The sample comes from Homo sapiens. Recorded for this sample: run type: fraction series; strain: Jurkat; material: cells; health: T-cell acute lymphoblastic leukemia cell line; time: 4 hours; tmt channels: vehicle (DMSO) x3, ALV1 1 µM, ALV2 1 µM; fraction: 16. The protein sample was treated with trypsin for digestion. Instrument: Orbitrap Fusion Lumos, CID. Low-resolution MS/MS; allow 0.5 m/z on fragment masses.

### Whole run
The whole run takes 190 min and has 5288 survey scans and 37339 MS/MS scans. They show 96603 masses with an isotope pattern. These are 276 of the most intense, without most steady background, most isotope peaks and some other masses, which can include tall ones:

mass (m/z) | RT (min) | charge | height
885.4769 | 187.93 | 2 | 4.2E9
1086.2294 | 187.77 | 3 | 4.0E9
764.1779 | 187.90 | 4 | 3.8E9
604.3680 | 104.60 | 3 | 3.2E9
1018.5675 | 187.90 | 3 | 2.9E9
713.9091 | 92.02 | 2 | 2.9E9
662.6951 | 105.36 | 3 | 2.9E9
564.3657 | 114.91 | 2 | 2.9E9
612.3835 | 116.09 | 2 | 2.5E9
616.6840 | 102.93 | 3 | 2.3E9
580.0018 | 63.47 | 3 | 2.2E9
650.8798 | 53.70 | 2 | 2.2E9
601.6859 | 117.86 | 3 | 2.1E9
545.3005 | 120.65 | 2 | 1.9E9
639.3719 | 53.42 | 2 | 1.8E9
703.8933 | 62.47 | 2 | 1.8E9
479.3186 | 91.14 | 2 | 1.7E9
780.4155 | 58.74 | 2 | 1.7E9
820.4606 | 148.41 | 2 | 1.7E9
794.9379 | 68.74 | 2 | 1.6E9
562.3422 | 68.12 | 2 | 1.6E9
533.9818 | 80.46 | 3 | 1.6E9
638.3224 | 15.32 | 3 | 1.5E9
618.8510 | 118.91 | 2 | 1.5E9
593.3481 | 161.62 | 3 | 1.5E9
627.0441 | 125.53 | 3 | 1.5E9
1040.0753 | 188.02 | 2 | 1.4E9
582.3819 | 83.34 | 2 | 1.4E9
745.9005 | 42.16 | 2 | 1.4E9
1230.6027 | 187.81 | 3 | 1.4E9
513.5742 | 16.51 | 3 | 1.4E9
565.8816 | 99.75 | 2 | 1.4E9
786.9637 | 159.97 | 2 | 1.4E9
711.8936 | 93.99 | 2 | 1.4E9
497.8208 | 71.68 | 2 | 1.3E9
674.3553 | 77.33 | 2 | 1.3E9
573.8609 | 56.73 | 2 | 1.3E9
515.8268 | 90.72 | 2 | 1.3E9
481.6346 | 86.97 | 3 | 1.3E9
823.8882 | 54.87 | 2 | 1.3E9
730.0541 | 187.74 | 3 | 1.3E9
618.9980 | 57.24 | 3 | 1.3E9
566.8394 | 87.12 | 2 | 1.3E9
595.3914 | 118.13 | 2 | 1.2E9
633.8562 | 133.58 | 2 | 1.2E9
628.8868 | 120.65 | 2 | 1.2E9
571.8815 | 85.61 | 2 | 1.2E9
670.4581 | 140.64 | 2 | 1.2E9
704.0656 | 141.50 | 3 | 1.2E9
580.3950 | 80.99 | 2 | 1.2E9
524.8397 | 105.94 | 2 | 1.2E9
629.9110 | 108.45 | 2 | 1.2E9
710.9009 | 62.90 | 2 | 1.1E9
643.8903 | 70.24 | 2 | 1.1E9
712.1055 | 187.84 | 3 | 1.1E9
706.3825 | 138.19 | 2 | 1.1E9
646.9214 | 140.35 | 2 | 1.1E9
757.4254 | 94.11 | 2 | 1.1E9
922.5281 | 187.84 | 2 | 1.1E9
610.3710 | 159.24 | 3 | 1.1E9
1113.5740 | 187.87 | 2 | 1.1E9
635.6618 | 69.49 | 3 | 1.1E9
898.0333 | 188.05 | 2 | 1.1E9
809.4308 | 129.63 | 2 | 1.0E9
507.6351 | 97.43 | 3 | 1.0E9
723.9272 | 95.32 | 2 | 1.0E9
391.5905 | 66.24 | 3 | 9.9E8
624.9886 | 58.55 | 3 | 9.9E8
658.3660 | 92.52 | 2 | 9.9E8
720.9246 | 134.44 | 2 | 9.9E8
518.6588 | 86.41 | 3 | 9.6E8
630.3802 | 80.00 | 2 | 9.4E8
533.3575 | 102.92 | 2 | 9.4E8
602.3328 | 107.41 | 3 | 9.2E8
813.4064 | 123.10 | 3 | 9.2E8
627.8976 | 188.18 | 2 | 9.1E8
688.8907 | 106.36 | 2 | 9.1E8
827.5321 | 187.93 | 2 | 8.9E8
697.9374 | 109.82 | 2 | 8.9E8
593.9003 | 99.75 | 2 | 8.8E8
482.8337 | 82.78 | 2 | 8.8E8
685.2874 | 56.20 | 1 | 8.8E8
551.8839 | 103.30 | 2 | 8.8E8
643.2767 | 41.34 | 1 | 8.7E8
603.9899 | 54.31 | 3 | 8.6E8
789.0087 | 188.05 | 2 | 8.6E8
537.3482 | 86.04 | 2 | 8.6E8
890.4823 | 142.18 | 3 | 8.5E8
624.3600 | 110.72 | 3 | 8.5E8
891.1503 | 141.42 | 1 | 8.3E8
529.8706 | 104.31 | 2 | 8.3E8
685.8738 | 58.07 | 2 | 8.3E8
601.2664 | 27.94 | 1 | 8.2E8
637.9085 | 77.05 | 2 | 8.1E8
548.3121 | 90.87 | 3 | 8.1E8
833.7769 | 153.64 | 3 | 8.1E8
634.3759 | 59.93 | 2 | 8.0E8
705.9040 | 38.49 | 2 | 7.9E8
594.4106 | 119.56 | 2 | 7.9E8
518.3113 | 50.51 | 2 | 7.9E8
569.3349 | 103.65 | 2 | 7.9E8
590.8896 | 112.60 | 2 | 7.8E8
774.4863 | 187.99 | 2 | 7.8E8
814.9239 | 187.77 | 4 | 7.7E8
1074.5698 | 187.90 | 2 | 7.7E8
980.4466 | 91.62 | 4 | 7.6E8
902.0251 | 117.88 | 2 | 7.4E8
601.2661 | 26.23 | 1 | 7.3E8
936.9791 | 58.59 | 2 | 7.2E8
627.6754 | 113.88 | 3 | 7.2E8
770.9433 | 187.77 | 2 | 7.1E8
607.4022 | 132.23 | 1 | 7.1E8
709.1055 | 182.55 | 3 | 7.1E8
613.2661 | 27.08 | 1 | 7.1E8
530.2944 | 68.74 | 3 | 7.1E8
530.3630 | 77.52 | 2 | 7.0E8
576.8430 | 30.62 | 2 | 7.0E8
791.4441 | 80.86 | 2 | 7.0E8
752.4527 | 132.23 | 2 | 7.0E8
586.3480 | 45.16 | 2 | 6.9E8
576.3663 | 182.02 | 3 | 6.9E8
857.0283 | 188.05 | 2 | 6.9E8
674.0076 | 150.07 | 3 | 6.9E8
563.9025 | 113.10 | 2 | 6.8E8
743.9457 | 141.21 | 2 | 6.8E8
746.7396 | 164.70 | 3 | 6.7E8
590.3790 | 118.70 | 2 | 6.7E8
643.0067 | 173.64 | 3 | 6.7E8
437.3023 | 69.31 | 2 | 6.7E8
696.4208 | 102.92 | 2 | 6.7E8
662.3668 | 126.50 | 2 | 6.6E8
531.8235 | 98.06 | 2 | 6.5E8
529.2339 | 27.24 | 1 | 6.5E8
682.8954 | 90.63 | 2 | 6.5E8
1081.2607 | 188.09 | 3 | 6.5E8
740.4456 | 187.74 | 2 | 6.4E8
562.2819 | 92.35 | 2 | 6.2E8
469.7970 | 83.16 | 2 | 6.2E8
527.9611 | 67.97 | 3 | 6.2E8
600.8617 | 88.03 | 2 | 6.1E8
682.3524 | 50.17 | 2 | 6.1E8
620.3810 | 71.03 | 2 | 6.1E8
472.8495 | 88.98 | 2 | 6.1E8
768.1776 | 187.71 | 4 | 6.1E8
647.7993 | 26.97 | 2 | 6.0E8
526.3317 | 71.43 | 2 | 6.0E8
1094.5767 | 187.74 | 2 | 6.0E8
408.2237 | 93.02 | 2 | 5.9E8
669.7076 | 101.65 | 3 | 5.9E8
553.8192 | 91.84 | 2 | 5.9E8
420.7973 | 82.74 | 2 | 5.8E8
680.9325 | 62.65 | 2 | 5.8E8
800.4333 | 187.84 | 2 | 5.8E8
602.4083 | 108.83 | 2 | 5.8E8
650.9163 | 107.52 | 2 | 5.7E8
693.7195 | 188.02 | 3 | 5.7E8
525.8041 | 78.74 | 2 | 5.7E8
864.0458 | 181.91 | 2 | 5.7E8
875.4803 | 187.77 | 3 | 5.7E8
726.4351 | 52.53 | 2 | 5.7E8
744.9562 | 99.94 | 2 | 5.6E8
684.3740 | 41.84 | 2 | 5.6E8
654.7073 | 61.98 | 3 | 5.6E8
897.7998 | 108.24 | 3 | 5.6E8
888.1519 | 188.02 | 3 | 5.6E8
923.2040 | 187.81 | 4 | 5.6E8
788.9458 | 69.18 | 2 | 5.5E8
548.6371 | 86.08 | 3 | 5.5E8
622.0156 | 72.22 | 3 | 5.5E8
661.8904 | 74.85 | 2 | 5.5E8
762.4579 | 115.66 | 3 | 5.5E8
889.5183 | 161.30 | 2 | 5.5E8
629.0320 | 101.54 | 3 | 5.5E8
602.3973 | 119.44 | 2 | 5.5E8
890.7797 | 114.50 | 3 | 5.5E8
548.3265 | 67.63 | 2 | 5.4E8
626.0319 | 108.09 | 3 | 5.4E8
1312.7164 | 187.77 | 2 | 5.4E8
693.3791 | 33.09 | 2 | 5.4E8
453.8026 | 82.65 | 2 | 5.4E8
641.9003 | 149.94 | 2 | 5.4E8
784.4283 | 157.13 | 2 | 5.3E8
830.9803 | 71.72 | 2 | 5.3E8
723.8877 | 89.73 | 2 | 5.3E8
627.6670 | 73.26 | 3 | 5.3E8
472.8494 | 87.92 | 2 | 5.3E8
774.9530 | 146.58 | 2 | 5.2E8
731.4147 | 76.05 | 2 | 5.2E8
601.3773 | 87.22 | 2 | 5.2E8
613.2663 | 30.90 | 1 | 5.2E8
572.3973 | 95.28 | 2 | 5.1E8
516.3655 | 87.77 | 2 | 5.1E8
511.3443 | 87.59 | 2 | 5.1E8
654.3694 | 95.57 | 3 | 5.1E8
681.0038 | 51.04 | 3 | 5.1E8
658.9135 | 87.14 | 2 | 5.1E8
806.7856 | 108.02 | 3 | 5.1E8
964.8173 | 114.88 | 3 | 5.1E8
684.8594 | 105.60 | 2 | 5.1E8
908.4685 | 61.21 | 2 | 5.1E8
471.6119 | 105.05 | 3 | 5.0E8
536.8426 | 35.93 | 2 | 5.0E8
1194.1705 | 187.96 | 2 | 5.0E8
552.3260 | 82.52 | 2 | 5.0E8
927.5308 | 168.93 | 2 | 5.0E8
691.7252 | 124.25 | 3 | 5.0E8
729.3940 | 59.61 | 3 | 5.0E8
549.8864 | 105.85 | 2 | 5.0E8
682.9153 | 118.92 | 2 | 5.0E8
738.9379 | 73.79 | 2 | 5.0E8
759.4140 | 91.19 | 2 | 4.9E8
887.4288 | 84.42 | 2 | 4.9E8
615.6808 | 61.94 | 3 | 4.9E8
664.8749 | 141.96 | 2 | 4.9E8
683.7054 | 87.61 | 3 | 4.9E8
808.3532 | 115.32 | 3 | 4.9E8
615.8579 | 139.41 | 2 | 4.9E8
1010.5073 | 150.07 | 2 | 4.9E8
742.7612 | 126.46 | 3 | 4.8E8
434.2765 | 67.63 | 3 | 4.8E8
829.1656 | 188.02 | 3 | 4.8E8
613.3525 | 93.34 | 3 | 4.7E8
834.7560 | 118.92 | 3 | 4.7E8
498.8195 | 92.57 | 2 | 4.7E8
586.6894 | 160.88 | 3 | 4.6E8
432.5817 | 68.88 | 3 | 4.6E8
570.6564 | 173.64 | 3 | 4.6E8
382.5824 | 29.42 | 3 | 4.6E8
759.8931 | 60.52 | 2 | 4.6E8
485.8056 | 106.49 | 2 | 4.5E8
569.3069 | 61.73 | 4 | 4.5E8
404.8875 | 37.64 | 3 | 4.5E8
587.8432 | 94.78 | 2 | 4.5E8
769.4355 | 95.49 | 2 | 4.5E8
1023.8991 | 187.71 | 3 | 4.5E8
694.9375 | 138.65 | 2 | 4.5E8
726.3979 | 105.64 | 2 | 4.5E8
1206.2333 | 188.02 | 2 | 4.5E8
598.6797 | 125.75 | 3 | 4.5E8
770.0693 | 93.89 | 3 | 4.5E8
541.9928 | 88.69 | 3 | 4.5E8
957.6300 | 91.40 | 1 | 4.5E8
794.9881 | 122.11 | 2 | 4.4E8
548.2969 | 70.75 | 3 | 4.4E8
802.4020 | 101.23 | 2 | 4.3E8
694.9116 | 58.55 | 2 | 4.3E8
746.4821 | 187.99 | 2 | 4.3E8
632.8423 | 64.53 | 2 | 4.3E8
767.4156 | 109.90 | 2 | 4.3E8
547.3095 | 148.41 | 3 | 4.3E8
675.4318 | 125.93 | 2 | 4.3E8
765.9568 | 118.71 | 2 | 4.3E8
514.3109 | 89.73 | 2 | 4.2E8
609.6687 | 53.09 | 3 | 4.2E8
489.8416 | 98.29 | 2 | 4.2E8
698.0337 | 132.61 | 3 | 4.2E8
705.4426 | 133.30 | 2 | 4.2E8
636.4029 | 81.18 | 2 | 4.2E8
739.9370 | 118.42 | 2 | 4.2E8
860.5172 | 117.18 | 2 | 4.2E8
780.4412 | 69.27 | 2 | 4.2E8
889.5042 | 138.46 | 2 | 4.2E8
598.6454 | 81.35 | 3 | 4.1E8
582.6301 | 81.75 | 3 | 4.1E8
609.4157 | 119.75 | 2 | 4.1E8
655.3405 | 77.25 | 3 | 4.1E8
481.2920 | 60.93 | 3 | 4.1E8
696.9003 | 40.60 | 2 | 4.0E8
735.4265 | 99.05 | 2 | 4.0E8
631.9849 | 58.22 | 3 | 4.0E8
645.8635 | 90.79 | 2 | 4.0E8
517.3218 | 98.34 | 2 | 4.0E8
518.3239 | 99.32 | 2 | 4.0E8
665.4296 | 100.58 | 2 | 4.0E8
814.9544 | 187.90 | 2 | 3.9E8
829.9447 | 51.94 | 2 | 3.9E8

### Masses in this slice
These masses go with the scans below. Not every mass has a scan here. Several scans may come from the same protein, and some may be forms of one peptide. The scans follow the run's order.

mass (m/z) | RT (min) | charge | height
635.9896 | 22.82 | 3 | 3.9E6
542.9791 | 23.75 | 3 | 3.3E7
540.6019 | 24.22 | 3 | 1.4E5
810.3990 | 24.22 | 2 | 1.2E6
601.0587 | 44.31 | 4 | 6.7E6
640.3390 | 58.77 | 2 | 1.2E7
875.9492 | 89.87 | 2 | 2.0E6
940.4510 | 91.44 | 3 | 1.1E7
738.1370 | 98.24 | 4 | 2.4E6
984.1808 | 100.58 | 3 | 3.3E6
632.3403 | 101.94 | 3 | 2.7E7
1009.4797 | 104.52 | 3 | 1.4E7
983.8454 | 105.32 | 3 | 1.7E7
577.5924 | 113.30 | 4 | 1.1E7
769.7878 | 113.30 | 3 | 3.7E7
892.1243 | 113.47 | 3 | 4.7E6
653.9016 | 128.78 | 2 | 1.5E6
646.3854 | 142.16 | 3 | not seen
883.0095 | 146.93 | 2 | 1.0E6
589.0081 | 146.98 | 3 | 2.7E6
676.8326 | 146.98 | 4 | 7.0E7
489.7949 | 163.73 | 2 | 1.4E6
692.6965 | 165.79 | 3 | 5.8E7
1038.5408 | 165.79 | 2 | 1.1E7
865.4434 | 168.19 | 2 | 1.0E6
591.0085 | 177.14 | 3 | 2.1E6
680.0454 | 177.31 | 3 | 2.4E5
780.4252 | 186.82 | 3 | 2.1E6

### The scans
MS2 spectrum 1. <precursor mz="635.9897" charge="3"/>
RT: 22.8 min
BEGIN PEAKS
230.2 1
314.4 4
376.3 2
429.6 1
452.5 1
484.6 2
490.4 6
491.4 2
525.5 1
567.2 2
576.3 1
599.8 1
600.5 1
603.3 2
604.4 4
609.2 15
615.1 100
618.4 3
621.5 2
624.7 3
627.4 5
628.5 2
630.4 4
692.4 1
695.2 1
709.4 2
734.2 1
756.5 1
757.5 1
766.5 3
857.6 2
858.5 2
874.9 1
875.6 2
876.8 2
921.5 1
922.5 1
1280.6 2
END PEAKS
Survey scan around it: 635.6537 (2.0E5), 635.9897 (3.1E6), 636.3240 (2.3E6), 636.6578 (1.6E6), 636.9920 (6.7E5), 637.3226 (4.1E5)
Proposed sequence: [+229.1629]-EWM[+15.9949]TQQTEHNK[+229.1629] - 90%
From: ATP-dependent RNA helicase SUPV3L1, mitochondrial (SUPV3L1, Q8IYB8)
Peak assignments: y3++ (314.4), y1+ (376.3), y2+ (490.4), y2+ M+1 (491.4), y3+ (627.4), y3+ M+1 (628.5), precursor-H2O+++ (630.4), b3+ (692.4), y5+ (857.6), b5+ (921.5)

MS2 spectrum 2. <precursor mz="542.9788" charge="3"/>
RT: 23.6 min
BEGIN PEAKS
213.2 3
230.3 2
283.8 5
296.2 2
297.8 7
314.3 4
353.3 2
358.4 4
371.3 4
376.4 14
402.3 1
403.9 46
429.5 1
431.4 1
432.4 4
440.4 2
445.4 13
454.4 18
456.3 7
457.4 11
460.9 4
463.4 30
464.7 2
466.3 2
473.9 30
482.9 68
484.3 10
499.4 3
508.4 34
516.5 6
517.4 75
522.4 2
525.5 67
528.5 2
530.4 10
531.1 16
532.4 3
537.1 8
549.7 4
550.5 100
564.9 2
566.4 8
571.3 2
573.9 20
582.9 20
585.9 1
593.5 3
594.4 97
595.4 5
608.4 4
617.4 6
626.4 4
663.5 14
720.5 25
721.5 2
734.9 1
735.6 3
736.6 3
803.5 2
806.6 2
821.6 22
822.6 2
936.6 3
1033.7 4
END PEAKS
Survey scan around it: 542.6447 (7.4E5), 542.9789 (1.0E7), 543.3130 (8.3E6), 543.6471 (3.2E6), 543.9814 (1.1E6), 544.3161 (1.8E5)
Proposed sequence: [+229.1629]-QVHPDTGISSK[+229.1629] - 99%
From: Histone H2B type 1-D (H2BC5, P58876) (or a close relative)
Peak assignments: b3++ (297.8), y1+ (376.4), b5++ (403.9), b2-NH3+ (440.4), b6-H2O++ or y2-H2O+ (445.4), b6++ (454.4), b2+ (457.4), y2+ (463.4), b7-H2O++ (473.9), b7++ (482.9), y8-H2O++ (508.4), y8++ (517.4), b8-H2O++ (530.4), y3-H2O+ (532.4), y3+ (550.5), a3+ (566.4), b9-H2O++ (573.9), b9++ (582.9), b3+ (594.4), b3+ M+1 (595.4), b10-H2O++ (617.4), y4+ (663.5), y5+ (720.5), y5+ M+1 (721.5), b5+ (806.6), y6+ (821.6), y6+ M+1 (822.6), y7+ (936.6), y8+ (1033.7)

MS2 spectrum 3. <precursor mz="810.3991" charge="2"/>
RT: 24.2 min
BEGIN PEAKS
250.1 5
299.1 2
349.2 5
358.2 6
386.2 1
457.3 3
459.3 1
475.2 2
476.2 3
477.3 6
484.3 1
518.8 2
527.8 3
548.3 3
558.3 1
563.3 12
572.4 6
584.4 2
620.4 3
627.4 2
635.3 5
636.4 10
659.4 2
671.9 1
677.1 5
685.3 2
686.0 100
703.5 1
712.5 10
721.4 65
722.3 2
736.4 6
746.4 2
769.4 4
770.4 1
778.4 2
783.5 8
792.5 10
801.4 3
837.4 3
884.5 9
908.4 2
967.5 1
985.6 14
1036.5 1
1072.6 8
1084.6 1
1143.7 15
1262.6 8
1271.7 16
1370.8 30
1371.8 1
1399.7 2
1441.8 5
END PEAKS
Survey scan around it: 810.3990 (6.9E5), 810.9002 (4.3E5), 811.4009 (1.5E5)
Proposed sequence: [+229.1629]-QPEQATTSAQVAC[+57.0215] - 99%
From: DNA ligase 1 (LIG1, P18858)
Peak assignments: y2+ (250.1), y3+ (349.2), b1+ (358.2), y4-H2O+ (459.3), y4+ (477.3), y5+ (548.3), b3+ (584.4), y6+ (635.3), b4+ (712.5), y7+ (736.4), b5+ (783.5), precursor-H2O++ (801.4), y8+ (837.4), b6+ (884.5), b7+ (985.6), b8+ (1072.6), b9+ (1143.7), y12+ (1262.6), b10+ (1271.7), b11+ (1370.8), b11+ M+1 (1371.8), b12+ (1441.8)

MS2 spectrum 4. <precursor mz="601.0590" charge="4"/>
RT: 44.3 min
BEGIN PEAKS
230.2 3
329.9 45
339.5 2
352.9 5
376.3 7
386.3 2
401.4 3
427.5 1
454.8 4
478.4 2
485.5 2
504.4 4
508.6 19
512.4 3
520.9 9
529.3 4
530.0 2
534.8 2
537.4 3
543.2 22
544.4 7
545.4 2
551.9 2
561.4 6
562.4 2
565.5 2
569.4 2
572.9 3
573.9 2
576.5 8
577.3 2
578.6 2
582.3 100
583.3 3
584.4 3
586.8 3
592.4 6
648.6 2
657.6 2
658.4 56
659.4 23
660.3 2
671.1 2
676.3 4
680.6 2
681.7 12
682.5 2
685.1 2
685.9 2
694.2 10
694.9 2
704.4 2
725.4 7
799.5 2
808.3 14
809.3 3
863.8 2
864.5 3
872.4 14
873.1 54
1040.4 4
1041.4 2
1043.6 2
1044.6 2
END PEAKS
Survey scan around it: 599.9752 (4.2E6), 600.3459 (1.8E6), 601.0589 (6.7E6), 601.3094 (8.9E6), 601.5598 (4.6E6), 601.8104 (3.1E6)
Proposed sequence: NNYHPVEDAC[+57.0215]WK[+229.1629]PGQK[+229.1629] - 99%
From: DNA ligase 1 (LIG1, P18858)
Peak assignments: y4++ (329.9), y1+ (376.3), y2+ (504.4), y5++ (508.6), b9++ (520.9), b4+ (529.3), y3+ (561.4), y3+ M+1 (562.4), b12+++ (582.3), y4+ (658.4), y4+ M+1 (659.4), y7++ (681.7), b11++ (694.2), b6+ (725.4), b12++ (872.4), b9+ (1040.4), b9+ M+1 (1041.4)

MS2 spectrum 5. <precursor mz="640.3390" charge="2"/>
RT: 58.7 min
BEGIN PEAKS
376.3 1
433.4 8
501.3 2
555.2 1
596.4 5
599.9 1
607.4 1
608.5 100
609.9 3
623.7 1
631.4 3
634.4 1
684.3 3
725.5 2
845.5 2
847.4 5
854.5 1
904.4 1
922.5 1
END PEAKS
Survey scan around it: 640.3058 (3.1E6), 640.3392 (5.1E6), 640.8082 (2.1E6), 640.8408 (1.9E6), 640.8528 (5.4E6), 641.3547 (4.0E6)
Proposed sequence: [+229.1629]-QMLNELM[+15.9949]R - 75%; else [+229.1629]-QM[+15.9949]LNELMR - 5%
From: Pericentriolar material 1 protein (PCM1, Q15154)
Peak assignments (best match): precursor-H2O++ (631.4)

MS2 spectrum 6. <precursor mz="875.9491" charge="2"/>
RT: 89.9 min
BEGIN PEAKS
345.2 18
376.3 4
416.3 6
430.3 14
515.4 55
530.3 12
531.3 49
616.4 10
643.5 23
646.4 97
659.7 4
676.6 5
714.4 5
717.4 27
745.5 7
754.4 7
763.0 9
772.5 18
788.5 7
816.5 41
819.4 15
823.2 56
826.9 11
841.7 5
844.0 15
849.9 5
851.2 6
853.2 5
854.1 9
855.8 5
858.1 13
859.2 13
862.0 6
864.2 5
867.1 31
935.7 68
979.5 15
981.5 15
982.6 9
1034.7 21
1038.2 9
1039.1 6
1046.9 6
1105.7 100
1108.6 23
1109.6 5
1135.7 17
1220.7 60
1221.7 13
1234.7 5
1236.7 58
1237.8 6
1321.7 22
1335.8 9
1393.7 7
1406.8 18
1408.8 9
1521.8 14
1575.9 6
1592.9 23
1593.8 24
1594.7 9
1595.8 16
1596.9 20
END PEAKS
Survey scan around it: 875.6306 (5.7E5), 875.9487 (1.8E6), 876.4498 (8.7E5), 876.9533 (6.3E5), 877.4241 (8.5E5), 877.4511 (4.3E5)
Proposed sequence: [+229.1629]-DADDAVYELN[-17.0265]GK[+229.1629] - 75%
From: Serine/arginine-rich splicing factor 4 (SRSF4, Q08170) (or a close relative), if the peptide is right
Peak assignments: b1+ (345.2), y1+ (376.3), y3+ (530.3), b3+ (531.3), y4+ (643.5), b4+ (646.4), b5+ (717.4), y5-H2O+ (754.4), y5+ (772.5), a6+ (788.5), b6+ (816.5), precursor-H2O++ (867.1), y6+ (935.7), b7+ (979.5), y7+ (1034.7), y8+ (1105.7), b8+ (1108.6), b8+ M+1 (1109.6), y9+ (1220.7), y10+ (1335.8), y11+ (1406.8)

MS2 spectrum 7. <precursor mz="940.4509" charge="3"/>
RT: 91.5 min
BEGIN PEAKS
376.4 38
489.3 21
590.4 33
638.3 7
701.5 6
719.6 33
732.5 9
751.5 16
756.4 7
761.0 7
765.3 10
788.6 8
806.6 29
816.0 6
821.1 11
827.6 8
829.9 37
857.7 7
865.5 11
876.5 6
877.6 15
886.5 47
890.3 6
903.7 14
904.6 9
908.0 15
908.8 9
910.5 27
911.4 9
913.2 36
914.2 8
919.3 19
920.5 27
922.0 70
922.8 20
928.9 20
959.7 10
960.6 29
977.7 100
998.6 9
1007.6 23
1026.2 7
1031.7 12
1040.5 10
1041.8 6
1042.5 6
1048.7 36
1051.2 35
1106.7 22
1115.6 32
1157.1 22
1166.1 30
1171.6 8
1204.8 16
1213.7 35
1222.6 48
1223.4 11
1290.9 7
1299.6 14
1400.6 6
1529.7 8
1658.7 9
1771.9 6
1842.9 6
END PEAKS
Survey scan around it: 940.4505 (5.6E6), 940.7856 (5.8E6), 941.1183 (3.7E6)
Proposed sequence: NHLSGEIC[+57.0215]EMQTEELAGNSETLK[+229.1629] - 99%
From: Pericentriolar material 1 protein (PCM1, Q15154)
Peak assignments: y1+ (376.4), y2+ (489.3), y3+ (590.4), b6+ (638.3), y4+ (719.6), b7+ (751.5), b13-H2O++ (756.4), y12++ (761.0), b13++ (765.3), y5-H2O+ (788.6), y5+ (806.6), y13-H2O++ (816.0), b14-H2O++ (821.1), b14++ (829.9), b15-H2O++ (877.6), b15++ (886.5), y14++ (890.3), b16-H2O++ (913.2), y6+ (920.5), b16++ (922.0), y7-H2O+ (959.7), y7-NH3+ (960.6), y7+ (977.7), b18-H2O++ (998.6), b18++ (1007.6), y16-H2O++ (1026.2), y8-NH3+ (1031.7), b9+ (1040.5), y8+ (1048.7), b19++ (1051.2), b20-H2O++ (1106.7), b20++ (1115.6), b21-H2O++ (1157.1), b21++ (1166.1), b10+ (1171.6), b22-H2O++ (1213.7), b22++ (1222.6), y10+ (1290.9), b11+ (1299.6), b12+ (1400.6), b13+ (1529.7), b14+ (1658.7), b15+ (1771.9), b16+ (1842.9)

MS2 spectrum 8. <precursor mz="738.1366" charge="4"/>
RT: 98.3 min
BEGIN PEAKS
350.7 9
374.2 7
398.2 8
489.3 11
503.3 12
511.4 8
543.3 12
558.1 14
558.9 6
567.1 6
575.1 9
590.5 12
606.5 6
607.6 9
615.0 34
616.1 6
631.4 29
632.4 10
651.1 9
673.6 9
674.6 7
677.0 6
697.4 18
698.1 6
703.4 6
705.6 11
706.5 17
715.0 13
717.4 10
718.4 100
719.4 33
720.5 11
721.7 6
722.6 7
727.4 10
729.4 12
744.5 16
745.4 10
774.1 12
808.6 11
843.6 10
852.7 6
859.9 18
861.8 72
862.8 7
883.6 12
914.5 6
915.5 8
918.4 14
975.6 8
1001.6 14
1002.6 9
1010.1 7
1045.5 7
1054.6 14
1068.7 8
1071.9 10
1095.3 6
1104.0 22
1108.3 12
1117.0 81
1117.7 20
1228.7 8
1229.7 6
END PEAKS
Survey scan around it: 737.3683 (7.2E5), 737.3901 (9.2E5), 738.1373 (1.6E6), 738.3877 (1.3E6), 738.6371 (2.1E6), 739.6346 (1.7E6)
Proposed sequence: [+229.1629]-TGTTQPN[+0.9840]GQIPQATHSVSAVLQEAQR - 85%
From: Amyloid beta A4 precursor protein-binding family B member 1-interacting protein (APBB1IP, Q7Z5R6)
Peak assignments: y3+ (374.2), b3+ (489.3), y4+ (503.3), b4+ (590.5), b10++ (615.0), y5+ (631.4), y5+ M+1 (632.4), b5+ (718.4), b5+ M+1 (719.4), y6-NH3+ or b12++ (727.4), y6+ (744.5), y7+ (843.6), y16-H2O++ (852.7), y16++ (861.8), y8+ (914.5), y17++ (918.4), y9+ (1001.6), y9+ M+1 (1002.6), b20++ (1104.0), y21++ (1117.0), b10+ (1228.7), b10+ M+1 (1229.7)

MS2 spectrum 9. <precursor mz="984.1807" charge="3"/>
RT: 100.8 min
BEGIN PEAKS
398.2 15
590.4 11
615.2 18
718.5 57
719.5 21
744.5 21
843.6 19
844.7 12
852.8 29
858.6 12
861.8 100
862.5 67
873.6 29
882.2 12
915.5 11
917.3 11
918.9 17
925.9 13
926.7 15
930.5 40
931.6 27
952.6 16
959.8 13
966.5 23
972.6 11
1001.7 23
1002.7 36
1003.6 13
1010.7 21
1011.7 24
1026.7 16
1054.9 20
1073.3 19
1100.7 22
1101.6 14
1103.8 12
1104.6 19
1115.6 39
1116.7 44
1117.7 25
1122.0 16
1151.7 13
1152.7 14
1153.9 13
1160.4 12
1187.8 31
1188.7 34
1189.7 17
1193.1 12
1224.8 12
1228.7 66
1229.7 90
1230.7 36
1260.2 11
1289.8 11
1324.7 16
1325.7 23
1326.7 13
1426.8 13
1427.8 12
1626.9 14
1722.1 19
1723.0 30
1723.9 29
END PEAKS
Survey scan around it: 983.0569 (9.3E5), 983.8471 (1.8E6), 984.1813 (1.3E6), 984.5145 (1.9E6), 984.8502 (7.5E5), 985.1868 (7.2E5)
Proposed sequence: [+229.1629]-TGTTQPN[+0.9840]GQIPQATHSVSAVLQEAQR with an M+1 precursor - 70%
From: Amyloid beta A4 precursor protein-binding family B member 1-interacting protein (APBB1IP, Q7Z5R6), if the peptide is right
Peak assignments: b4+ (590.4), b5+ (718.5), b5+ M+1 (719.5), y6+ (744.5), y7+ (843.6), y7+ M+1 (844.7), y16++ (861.8), b15++ (882.2), b7+ (930.5), b7+ M+1 (931.6), y9+ (1001.7), y19++ (1010.7), y10+ (1100.7), y10+ M+1 (1101.6), b20++ (1103.8), b9+ (1115.6), y21++ (1116.7), b21++ (1160.4), y11+ (1187.8), b10+ (1228.7), b11+ (1325.7), b11+ M+1 (1326.7), y16+ (1722.1)

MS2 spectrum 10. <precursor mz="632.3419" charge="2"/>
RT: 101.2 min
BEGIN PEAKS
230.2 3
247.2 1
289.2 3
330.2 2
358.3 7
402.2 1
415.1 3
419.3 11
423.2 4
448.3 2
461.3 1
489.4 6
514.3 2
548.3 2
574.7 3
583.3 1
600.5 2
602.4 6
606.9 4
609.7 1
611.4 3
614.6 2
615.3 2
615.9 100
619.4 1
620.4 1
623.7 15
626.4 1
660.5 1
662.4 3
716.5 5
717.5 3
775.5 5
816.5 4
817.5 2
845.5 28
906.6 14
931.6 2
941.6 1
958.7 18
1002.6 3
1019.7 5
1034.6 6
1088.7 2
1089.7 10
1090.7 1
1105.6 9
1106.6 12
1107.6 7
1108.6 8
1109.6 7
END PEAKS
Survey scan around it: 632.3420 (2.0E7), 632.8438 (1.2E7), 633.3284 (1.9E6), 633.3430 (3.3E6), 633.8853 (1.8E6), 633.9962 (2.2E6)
Proposed sequence: [+229.1629]-QMLNELMR - 99%
From: Pericentriolar material 1 protein (PCM1, Q15154)
Peak assignments: y2-NH3+ (289.2), a1+ (330.2), b1+ (358.3), y3+ (419.3), b2+ (489.4), y4+ (548.3), b3+ (602.4), precursor-H2O++ (623.7), y5+ (662.4), b4+ (716.5), b4+ M+1 (717.5), y6+ (775.5), b5+ (845.5), y7+ (906.6), b6-NH3+ (941.6), b6+ (958.7), b7+ (1089.7), b7+ M+1 (1090.7)

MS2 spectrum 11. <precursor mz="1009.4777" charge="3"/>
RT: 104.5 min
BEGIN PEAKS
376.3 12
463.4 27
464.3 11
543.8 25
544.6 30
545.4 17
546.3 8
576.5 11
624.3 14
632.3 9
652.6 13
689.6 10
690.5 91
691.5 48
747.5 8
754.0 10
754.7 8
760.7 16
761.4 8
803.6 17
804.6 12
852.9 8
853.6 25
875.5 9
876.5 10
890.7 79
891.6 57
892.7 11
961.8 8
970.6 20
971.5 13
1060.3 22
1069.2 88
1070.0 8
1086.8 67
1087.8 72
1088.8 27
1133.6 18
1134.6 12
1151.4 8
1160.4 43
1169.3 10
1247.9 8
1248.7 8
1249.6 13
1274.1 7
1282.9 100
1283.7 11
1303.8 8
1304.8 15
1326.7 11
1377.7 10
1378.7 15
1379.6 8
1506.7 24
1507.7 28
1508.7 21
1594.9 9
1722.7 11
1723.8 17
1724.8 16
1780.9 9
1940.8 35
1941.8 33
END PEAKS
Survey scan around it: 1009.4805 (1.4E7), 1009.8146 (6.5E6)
Proposed sequence: [+229.1629]-SDISDQ[+0.9840]EEDEESEGC[+57.0215]PVSINLSK[+229.1629] - 50%; else [+229.1629]-SDISDQEEDEESEGC[+57.0215]PVSIN[+0.9840]LSK[+229.1629] - 20%; else [+229.1629]-SDISDQEEDEESEGC[+57.0215]PVSINLSK[+229.1629] with an M+1 precursor - 15%
From: Pericentriolar material 1 protein (PCM1, Q15154)
Peak assignments (best match): y1+ (376.3), y2+ (463.4), y2+ M+1 (464.3), y8++ (543.8), y3+ (576.5), b4+ (632.3), y10++ (652.6), y4+ (690.5), y4+ M+1 (691.5), b5+ (747.5), b11++ (754.7), y12++ (760.7), y5+ (803.6), b13-H2O++ (853.6), b6+ (876.5), y6+ (890.7), y6+ M+1 (891.6), b15-H2O++ (961.8), b17-H2O++ (1060.3), b17++ (1069.2), y8+ (1086.8), b19++ (1169.3), b9+ (1249.6), b21++ (1282.9), y10+ (1303.8), b10+ (1378.7), b10+ M+1 (1379.6), b11+ (1507.7), b11+ M+1 (1508.7), b13+ (1723.8), b13+ M+1 (1724.8), b14+ (1780.9), b15+ (1940.8), b15+ M+1 (1941.8)

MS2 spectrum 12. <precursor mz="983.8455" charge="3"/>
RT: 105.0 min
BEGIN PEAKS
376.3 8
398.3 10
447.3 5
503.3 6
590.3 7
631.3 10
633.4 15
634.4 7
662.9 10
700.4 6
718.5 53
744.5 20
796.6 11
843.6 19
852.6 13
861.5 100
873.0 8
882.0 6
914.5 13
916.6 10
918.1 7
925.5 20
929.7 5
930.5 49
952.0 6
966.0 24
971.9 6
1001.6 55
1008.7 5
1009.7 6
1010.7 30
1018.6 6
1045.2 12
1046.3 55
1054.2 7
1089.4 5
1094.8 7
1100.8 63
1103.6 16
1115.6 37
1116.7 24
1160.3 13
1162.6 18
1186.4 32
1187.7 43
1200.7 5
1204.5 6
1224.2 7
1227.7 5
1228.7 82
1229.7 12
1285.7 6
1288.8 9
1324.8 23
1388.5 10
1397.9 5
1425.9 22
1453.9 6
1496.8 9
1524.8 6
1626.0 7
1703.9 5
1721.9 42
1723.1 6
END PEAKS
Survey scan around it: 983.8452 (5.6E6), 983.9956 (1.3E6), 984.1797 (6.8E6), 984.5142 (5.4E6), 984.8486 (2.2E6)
The same neutral mass as scan 8, at another charge, but 7 min later. The peaks in common include scan 8's y4+, y5+, y6+, y7+, y8+, y9+, y16++ and y17++.
Proposed sequence: [+229.1629]-TGTTQPN[+0.9840]GQIPQATHSVSAVLQEAQR - 95%
From: Amyloid beta A4 precursor protein-binding family B member 1-interacting protein (APBB1IP, Q7Z5R6)
Peak assignments: y4+ (503.3), b4+ (590.3), y5+ (631.3), y12++ (662.9), b5-H2O+ (700.4), b5+ (718.5), y6+ (744.5), y7+ (843.6), y16-H2O++ (852.6), y16++ (861.5), b15-H2O++ (873.0), b15++ (882.0), y8+ (914.5), b16-H2O++ (916.6), y17++ (918.1), b16++ (925.5), b7+ (930.5), b17-H2O++ (966.0), y9+ (1001.6), b18-H2O++ (1009.7), y19++ (1010.7), b18++ (1018.6), b19-H2O++ (1045.2), b19++ (1054.2), b20-H2O++ (1094.8), y10+ (1100.8), b20++ (1103.6), b9+ (1115.6), b21++ (1160.3), y11+ (1187.7), a10+ (1200.7), b22++ (1224.2), b10+ (1228.7), b10+ M+1 (1229.7), b23++ (1288.8), y12+ (1324.8), b25++ (1388.5), y13+ (1425.9), b12+ (1453.9), y14+ (1496.8), b13+ (1524.8), b14+ (1626.0), y16-H2O+ (1703.9), y16+ (1721.9), y16+ M+1 (1723.1)

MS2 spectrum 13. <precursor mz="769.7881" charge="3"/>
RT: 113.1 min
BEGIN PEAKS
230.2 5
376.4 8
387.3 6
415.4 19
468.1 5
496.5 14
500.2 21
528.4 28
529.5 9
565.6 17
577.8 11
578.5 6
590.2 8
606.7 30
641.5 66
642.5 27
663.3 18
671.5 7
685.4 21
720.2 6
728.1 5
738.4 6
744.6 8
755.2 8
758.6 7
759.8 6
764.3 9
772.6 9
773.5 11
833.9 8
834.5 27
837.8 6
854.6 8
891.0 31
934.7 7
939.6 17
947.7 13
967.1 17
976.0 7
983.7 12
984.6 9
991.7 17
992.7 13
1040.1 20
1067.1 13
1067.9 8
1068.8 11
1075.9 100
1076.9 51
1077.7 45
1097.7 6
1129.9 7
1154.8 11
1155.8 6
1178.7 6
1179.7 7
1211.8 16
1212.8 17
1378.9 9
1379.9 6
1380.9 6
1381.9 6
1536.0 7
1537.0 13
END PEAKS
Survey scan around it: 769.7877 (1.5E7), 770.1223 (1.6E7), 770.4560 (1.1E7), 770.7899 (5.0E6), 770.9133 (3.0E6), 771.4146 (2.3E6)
Proposed sequence: [+229.1629]-GQILMPNIGYGSNK[+229.1629]K[+229.1629] - 99%
From: Large ribosomal subunit protein eL32 (RPL32, P62910)
Peak assignments: y1+ (376.4), a2+ (387.3), b2+ (415.4), y4++ (468.1), y5++ (496.5), b3+ (528.4), b3+ M+1 (529.5), y7++ (606.7), b4+ (641.5), b4+ M+1 (642.5), y8++ (663.3), y9++ (720.2), a5+ (744.6), b5+ (772.6), y11++ (833.9), y12++ (891.0), y4+ (934.7), b7+ (983.7), b7+ M+1 (984.6), y5+ (991.7), y5+ M+1 (992.7), y6+ (1154.8), y6+ M+1 (1155.8), y7+ (1211.8), y10+ (1536.0)

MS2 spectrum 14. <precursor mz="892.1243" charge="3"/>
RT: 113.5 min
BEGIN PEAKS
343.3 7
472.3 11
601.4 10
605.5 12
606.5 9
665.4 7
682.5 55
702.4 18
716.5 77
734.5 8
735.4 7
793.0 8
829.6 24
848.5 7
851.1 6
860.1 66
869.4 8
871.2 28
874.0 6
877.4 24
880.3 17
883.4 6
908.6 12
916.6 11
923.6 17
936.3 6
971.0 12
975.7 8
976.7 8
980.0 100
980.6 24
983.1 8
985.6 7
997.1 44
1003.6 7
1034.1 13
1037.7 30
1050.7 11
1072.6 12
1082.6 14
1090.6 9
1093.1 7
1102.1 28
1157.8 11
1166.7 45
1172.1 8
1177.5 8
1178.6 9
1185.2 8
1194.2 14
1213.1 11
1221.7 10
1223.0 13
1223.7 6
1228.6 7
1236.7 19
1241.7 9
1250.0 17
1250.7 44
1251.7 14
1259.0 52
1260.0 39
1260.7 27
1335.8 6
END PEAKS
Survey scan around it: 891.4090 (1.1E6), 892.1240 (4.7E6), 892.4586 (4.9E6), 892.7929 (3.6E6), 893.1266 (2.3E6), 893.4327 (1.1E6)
Proposed sequence: [+229.1629]-LEEDISSSMTN[-17.0265]STAASRPPVTLR - 65%
From: Poly(rC)-binding protein 2 (PCBP2, Q15366), if the peptide is right
Peak assignments: b1+ (343.3), b2+ (472.3), b3+ (601.4), y6-NH3+ (665.4), y6+ (682.5), b4+ (716.5), y15++ (793.0), b5+ (829.6), y17-H2O++ (871.2), y17++ (880.3), y8-NH3+ (908.6), b6+ (916.6), y18++ (923.6), a7+ (975.7), y19++ (980.0), b7-H2O+ (985.6), b17++ (997.1), b7+ (1003.6), y20++ (1037.7), y10-NH3+ (1050.7), b8-H2O+ (1072.6), b8+ (1090.6), y21-H2O++ (1093.1), y21++ (1102.1), y22-H2O++ (1157.8), y22++ (1166.7), b21-H2O++ (1185.2), b21++ (1194.2), b9+ (1221.7), b22-H2O++ (1241.7), b22++ (1250.7), y13-NH3+ (1335.8)

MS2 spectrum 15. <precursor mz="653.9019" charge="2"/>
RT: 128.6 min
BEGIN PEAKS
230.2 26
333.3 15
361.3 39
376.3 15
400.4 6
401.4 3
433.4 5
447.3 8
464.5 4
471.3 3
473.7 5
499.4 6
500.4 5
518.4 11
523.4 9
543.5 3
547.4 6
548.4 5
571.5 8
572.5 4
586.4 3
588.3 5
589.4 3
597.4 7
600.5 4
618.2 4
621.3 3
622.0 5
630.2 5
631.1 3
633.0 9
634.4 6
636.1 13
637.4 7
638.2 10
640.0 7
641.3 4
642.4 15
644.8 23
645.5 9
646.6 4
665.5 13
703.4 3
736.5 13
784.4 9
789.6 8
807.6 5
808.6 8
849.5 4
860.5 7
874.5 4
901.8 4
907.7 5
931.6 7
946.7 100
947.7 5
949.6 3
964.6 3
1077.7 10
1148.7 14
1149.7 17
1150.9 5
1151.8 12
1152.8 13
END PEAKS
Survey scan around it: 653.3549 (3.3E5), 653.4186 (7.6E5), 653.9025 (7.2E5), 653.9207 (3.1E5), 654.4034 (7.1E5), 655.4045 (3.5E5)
Proposed sequence: [+229.1629]-MPIAFAAK[+229.1629] - 99%
From: Nucleolus and neural progenitor protein (NEPRO, Q6NW34)
Peak assignments: a1+ (333.3), b1+ (361.3), y1+ (376.3), y2+ (447.3), y3+ (518.4), a3+ (543.5), b3+ (571.5), b3+ M+1 (572.5), b4+ (642.4), precursor-H2O++ (644.8), y4+ (665.5), y5+ (736.5), b5+ (789.6), y6+ (849.5), b6+ (860.5), b7+ (931.6), y7+ (946.7), y7+ M+1 (947.7)

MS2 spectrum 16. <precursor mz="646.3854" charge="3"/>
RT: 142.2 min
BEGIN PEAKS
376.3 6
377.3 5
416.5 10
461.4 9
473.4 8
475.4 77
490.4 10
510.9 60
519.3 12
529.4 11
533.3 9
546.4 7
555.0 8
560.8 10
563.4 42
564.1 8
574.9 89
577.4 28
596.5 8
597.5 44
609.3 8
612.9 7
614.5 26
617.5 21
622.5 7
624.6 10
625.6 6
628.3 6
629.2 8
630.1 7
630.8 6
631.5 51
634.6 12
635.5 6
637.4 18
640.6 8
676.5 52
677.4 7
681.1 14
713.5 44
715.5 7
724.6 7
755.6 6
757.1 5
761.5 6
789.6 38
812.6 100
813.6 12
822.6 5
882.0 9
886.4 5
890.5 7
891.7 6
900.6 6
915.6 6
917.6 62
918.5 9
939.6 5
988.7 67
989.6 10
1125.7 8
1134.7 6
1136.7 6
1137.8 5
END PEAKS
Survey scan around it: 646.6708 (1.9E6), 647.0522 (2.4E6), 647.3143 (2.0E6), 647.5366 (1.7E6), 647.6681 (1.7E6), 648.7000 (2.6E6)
Proposed sequence: [+229.1629]-GELLAVHAQIVSTLTR - 99%
From: Vacuolar fusion protein MON1 homolog B (MON1B, Q7L1V2)
Peak assignments: y4-NH3+ (473.4), b7++ (475.4), y4+ (490.4), b8++ (510.9), b3+ (529.4), y10++ (563.4), b9++ (574.9), y5+ (577.4), y11++ (612.9), a4+ (614.5), b4-H2O+ (624.6), b10++ (631.5), precursor-H2O+++ (640.6), y6+ (676.5), y6+ M+1 (677.4), b11++ (681.1), b5+ (713.5), b12-H2O++ (715.5), b12++ (724.6), y14++ (761.5), y7+ (789.6), b6+ (812.6), b6+ M+1 (813.6), b14-H2O++ (822.6), b15++ (882.0), y8-NH3+ (900.6), y8+ (917.6), y8+ M+1 (918.5), y9+ (988.7), y9+ M+1 (989.6), y10+ (1125.7)

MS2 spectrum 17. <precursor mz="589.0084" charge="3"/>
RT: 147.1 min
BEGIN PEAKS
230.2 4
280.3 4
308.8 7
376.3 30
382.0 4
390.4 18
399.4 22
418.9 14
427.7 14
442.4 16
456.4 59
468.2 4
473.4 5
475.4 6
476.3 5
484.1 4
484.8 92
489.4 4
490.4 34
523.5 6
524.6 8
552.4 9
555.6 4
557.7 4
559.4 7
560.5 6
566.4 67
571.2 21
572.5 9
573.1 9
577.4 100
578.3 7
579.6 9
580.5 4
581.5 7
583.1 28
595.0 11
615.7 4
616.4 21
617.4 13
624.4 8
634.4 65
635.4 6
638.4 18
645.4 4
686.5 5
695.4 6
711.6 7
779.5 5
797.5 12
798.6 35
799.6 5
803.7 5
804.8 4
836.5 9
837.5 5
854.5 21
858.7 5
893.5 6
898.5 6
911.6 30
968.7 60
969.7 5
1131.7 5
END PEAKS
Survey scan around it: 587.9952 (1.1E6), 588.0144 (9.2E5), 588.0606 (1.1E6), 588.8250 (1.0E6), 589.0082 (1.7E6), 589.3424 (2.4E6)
Proposed sequence: [+229.1629]-ILMPNIGYGSNK[+229.1629] - 99%
From: Large ribosomal subunit protein eL32 (RPL32, P62910)
Peak assignments: y1+ (376.3), y5++ (399.4), y6-H2O++ (418.9), y6++ (427.7), b2+ or b6++ (456.4), y2-NH3+ (473.4), y2+ (490.4), b8++ (566.4), y3+ (577.4), y3+ M+1 (578.3), precursor-H2O+++ (583.1), b9++ (595.0), y4-H2O+ (616.4), y4+ (634.4), y4+ M+1 (635.4), b10++ (638.4), b11-H2O++ (686.5), y5-H2O+ (779.5), y5+ (797.5), b5+ (798.6), b5+ M+1 (799.6), y6-H2O+ (836.5), y6+ (854.5), b6+ (911.6), b7+ (968.7), b7+ M+1 (969.7), b8+ (1131.7)

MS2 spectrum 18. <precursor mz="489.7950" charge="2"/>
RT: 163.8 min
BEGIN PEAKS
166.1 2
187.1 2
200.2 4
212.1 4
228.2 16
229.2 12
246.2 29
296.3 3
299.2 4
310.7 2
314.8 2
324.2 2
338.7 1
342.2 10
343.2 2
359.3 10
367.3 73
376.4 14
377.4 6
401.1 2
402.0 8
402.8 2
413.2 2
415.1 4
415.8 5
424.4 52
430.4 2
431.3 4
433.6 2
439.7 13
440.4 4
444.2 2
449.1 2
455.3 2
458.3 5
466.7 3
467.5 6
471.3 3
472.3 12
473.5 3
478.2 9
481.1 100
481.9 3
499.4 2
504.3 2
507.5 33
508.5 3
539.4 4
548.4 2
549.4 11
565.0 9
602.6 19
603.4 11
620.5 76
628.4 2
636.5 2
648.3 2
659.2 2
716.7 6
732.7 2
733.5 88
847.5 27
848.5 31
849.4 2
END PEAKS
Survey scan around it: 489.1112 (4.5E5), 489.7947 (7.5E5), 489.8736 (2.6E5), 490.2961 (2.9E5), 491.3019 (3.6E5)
Proposed sequence: [+229.1629]-TFAALNI - 99%
From: OTU domain-containing protein 3 (OTUD3, Q5T2D3)
Peak assignments: y2-H2O+ (228.2), y2+ (246.2), y3-NH3+ (342.2), y3+ (359.3), y4+ (430.4), b2+ (478.2), precursor-H2O++ (481.1), b3+ (549.4), b4-H2O+ (602.6), b4+ (620.5), b5+ (733.5), b6+ (847.5)

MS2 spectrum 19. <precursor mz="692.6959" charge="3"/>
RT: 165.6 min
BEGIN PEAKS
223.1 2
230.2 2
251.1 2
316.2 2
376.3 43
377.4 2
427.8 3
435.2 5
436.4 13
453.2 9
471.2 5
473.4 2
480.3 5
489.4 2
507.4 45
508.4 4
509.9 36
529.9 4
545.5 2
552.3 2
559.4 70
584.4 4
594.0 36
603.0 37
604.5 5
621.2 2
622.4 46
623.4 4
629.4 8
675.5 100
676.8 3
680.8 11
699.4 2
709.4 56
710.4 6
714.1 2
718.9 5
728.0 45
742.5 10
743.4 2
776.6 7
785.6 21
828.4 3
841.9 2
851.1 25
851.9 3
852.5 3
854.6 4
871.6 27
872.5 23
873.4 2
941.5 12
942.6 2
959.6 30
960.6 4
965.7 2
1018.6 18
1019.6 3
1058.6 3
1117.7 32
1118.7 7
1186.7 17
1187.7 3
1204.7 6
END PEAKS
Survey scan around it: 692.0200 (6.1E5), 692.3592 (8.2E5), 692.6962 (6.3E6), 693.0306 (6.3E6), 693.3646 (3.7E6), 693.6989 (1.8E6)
Proposed sequence: [+229.1629]-NEGVIEFVSYSDMK[+229.1629] - 99%
From: Serine/arginine-rich splicing factor 4 (SRSF4, Q08170)
Peak assignments: y1+ (376.3), y1+ M+1 (377.4), b6++ (436.4), b2+ (473.4), y6++ (480.3), y2-H2O+ (489.4), y2+ (507.4), y2+ M+1 (508.4), b7++ (509.9), y7++ (529.9), b8++ (559.4), b9-H2O++ (594.0), b9++ (603.0), y3-H2O+ (604.5), y3+ (622.4), y3+ M+1 (623.4), b4+ (629.4), b10-H2O++ (675.5), y4+ (709.4), y4+ M+1 (710.4), b11++ (728.0), b5+ (742.5), b5+ M+1 (743.4), b12-H2O++ (776.6), b12++ (785.6), b13++ (851.1), b6+ (871.6), y5+ (872.5), y5+ M+1 (873.4), y6-H2O+ (941.5), y6-H2O+ M+1 (942.6), y6+ (959.6), y6+ M+1 (960.6), b7+ (1018.6), b7+ M+1 (1019.6), y7+ (1058.6), b8+ (1117.7), b8+ M+1 (1118.7), b9-H2O+ (1186.7), b9-H2O+ M+1 (1187.7), b9+ (1204.7)

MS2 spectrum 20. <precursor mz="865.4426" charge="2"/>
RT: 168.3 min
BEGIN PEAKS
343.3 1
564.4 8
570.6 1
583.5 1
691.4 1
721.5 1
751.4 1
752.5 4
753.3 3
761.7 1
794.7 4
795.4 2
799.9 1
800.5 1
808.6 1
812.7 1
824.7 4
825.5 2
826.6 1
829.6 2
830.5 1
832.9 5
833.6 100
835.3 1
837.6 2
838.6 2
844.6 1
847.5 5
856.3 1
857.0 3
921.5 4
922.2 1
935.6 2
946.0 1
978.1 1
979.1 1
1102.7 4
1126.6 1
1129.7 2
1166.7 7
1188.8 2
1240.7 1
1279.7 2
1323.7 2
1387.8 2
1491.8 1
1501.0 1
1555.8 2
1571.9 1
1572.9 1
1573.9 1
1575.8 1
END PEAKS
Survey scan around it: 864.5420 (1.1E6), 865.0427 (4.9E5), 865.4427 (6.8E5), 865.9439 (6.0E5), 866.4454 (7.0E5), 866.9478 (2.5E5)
Proposed sequence: [+229.1629]-IM[+15.9949]NSFVNDIFER - 90%
From: Histone H2B type 1-D (H2BC5, P58876) (or a close relative)
Peak assignments: y4+ (564.4), b5+ (838.6), b8+ (1166.7)

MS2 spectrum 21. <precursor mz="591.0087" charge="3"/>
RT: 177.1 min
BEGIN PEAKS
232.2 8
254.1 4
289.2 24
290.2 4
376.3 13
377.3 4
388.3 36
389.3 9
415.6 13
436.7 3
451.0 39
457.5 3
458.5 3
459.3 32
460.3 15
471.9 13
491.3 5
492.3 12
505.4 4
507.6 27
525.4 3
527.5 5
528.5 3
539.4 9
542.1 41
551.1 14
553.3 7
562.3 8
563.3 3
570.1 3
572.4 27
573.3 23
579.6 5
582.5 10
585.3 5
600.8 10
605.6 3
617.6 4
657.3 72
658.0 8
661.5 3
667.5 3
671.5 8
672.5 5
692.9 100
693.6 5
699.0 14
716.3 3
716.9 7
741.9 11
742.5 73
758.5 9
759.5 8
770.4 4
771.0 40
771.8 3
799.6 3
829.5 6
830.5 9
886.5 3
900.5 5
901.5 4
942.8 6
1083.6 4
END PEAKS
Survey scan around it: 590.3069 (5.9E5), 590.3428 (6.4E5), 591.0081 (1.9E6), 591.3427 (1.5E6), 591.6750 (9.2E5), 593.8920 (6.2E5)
Proposed sequence: [+229.1629]-C[+57.0215]TAPGLALSVLAVGGR - 99%
From: Vacuolar fusion protein MON1 homolog B (MON1B, Q7L1V2)
Peak assignments: y2+ (232.2), y3+ (289.2), y4+ (388.3), y4+ M+1 (389.3), b7++ (451.0), y5+ (459.3), y10++ (471.9), b2+ (491.3), b8++ (507.6), b9-H2O++ (542.1), b9++ (551.1), b3+ (562.3), b3+ M+1 (563.3), y6+ (572.4), b10++ (600.8), y13++ (605.6), b11++ (657.3), y7+ (671.5), b12++ (692.9), b5+ (716.3), b13++ (741.9), y8+ (758.5), b6+ (829.5), b7+ (900.5)

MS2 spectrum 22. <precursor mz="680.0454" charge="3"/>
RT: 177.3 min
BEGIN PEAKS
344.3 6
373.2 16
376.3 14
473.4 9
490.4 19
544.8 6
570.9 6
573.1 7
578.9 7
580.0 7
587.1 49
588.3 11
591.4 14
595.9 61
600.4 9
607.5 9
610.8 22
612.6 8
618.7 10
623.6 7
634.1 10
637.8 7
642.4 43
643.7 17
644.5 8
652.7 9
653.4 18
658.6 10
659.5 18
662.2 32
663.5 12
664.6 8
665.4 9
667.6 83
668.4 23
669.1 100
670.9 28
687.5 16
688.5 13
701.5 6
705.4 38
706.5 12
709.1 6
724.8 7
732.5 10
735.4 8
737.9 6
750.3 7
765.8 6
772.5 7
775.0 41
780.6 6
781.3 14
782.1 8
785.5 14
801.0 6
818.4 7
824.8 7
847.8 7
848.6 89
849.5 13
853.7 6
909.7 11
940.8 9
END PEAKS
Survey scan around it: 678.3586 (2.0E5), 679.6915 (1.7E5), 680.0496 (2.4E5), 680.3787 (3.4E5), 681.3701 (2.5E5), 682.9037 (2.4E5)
Proposed sequence: [+229.1629]-PFNFLPM[+15.9949]QINTNK[+229.1629] - 99%
From: Pericentriolar material 1 protein (PCM1, Q15154)
Peak assignments: y1+ (376.3), b6++ or y2-NH3+ (473.4), y2+ (490.4), y3+ (591.4), y8++ (595.9), b8++ (610.8), y9++ (652.7), b9++ (667.6), y4-H2O+ (687.5), y4+ (705.4), y4+ M+1 (706.5), b4+ (735.4), b11++ (775.0), y5+ (818.4), b5+ (848.6), b5+ M+1 (849.5)

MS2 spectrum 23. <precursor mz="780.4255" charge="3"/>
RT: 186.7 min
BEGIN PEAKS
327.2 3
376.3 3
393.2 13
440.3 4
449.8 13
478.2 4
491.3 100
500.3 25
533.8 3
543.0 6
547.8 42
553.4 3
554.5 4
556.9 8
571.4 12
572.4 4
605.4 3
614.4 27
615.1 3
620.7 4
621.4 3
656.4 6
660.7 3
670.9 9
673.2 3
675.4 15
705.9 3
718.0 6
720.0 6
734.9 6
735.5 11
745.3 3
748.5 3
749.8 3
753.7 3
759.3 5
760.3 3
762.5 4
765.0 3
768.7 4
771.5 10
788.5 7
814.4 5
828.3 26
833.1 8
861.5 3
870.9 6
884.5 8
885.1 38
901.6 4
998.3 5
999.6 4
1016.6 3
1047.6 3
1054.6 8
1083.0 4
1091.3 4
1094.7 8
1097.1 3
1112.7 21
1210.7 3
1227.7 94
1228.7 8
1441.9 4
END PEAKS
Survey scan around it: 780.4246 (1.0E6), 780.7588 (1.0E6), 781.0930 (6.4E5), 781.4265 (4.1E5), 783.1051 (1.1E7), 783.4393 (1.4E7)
Proposed sequence: [+229.1629]-TTSHELTIPNDLIGC[+57.0215]IIGR - 99%
From: Poly(rC)-binding protein 2 (PCBP2, Q15366)
Peak assignments: b5++ (393.2), y4-H2O+ (440.3), b6++ (449.8), a3+ (491.3), b7++ or y9-NH3++ (500.3), b8-H2O++ (547.8), b8++ or y10-H2O++ (556.9), y11++ (614.4), b4+ (656.4), y12++ (670.9), y6+ (675.4), b11++ (720.0), y7-NH3+ (771.5), y7+ (788.5), b13++ (833.1), b14++ (861.5), y8+ (901.6), b16++ (998.3), b7+ (999.6), y9+ (1016.6), b17++ (1054.6), b8-H2O+ (1094.7), b8+ (1112.7), y11+ (1227.7), y11+ M+1 (1228.7), y13+ (1441.9)

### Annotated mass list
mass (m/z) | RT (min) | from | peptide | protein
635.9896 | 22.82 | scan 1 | [+229.1629]-EWM[+15.9949]TQQTEHNK[+229.1629] | SUPV3L1
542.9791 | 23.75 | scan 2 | [+229.1629]-QVHPDTGISSK[+229.1629] | H2BC5 (or a close relative)
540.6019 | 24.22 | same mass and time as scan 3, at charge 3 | [+229.1629]-QPEQATTSAQVAC[+57.0215] | LIG1
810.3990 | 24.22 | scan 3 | [+229.1629]-QPEQATTSAQVAC[+57.0215] | LIG1
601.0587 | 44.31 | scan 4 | NNYHPVEDAC[+57.0215]WK[+229.1629]PGQK[+229.1629] | LIG1
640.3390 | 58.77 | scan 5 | [+229.1629]-QMLNELM[+15.9949]R (site uncertain) | PCM1
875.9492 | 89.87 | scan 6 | [+229.1629]-DADDAVYELN[-17.0265]GK[+229.1629] (uncertain) | SRSF4 (or a close relative), if the peptide is right
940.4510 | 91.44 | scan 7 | NHLSGEIC[+57.0215]EMQTEELAGNSETLK[+229.1629] | PCM1
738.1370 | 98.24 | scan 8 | [+229.1629]-TGTTQPN[+0.9840]GQIPQATHSVSAVLQEAQR | APBB1IP
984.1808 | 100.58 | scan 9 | [+229.1629]-TGTTQPN[+0.9840]GQIPQATHSVSAVLQEAQR with an M+1 precursor (uncertain) | APBB1IP, if the peptide is right
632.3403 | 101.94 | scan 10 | [+229.1629]-QMLNELMR | PCM1
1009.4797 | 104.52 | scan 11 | [+229.1629]-SDISDQ[+0.9840]EEDEESEGC[+57.0215]PVSINLSK[+229.1629] (modification uncertain) | PCM1
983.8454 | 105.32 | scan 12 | [+229.1629]-TGTTQPN[+0.9840]GQIPQATHSVSAVLQEAQR | APBB1IP
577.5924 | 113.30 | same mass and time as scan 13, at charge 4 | [+229.1629]-GQILMPNIGYGSNK[+229.1629]K[+229.1629] | RPL32
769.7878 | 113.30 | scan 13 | [+229.1629]-GQILMPNIGYGSNK[+229.1629]K[+229.1629] | RPL32
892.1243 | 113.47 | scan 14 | [+229.1629]-LEEDISSSMTN[-17.0265]STAASRPPVTLR (uncertain) | PCBP2, if the peptide is right
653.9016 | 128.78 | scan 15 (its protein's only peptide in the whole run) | [+229.1629]-MPIAFAAK[+229.1629] | NEPRO (rests on one peptide)
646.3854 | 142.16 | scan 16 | [+229.1629]-GELLAVHAQIVSTLTR | MON1B
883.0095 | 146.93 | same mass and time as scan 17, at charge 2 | [+229.1629]-ILMPNIGYGSNK[+229.1629] | RPL32
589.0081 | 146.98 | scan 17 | [+229.1629]-ILMPNIGYGSNK[+229.1629] | RPL32
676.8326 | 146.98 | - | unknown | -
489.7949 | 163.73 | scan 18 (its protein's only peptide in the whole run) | [+229.1629]-TFAALNI | OTUD3 (rests on one peptide)
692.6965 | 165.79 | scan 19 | [+229.1629]-NEGVIEFVSYSDMK[+229.1629] | SRSF4
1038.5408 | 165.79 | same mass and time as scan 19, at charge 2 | [+229.1629]-NEGVIEFVSYSDMK[+229.1629] | SRSF4
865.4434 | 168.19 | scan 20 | [+229.1629]-IM[+15.9949]NSFVNDIFER | H2BC5 (or a close relative)
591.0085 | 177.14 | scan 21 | [+229.1629]-C[+57.0215]TAPGLALSVLAVGGR | MON1B
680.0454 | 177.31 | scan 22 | [+229.1629]-PFNFLPM[+15.9949]QINTNK[+229.1629] | PCM1
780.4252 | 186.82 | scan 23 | [+229.1629]-TTSHELTIPNDLIGC[+57.0215]IIGR | PCBP2

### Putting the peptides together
- Scans 2 and 20: 2 peptides of Histone H2B type 1-D (H2BC5, P58876). These scans cover residues 48-58 and 62-73 of its 126 residues. Each could also come from a close relative.
- Scans 3 and 4: 2 peptides of DNA ligase 1 (LIG1, P18858). These scans cover residues 271-286 and 883-895 of its 919 residues.
- Scans 5, 7, 10, 11 and 22: 4 peptides of Pericentriolar material 1 protein (PCM1, Q15154). These scans cover residues 140-152, 1077-1084, 1765-1787 and 1992-2014 of its 2024 residues.
- Scans 13 and 17: 2 peptides of Large ribosomal subunit protein eL32 (RPL32, P62910). These scans cover residues 51-65 of its 135 residues.
- Scans 16 and 21: 2 peptides of Vacuolar fusion protein MON1 homolog B (MON1B, Q7L1V2). These scans cover residues 188-203 and 268-283 of its 547 residues.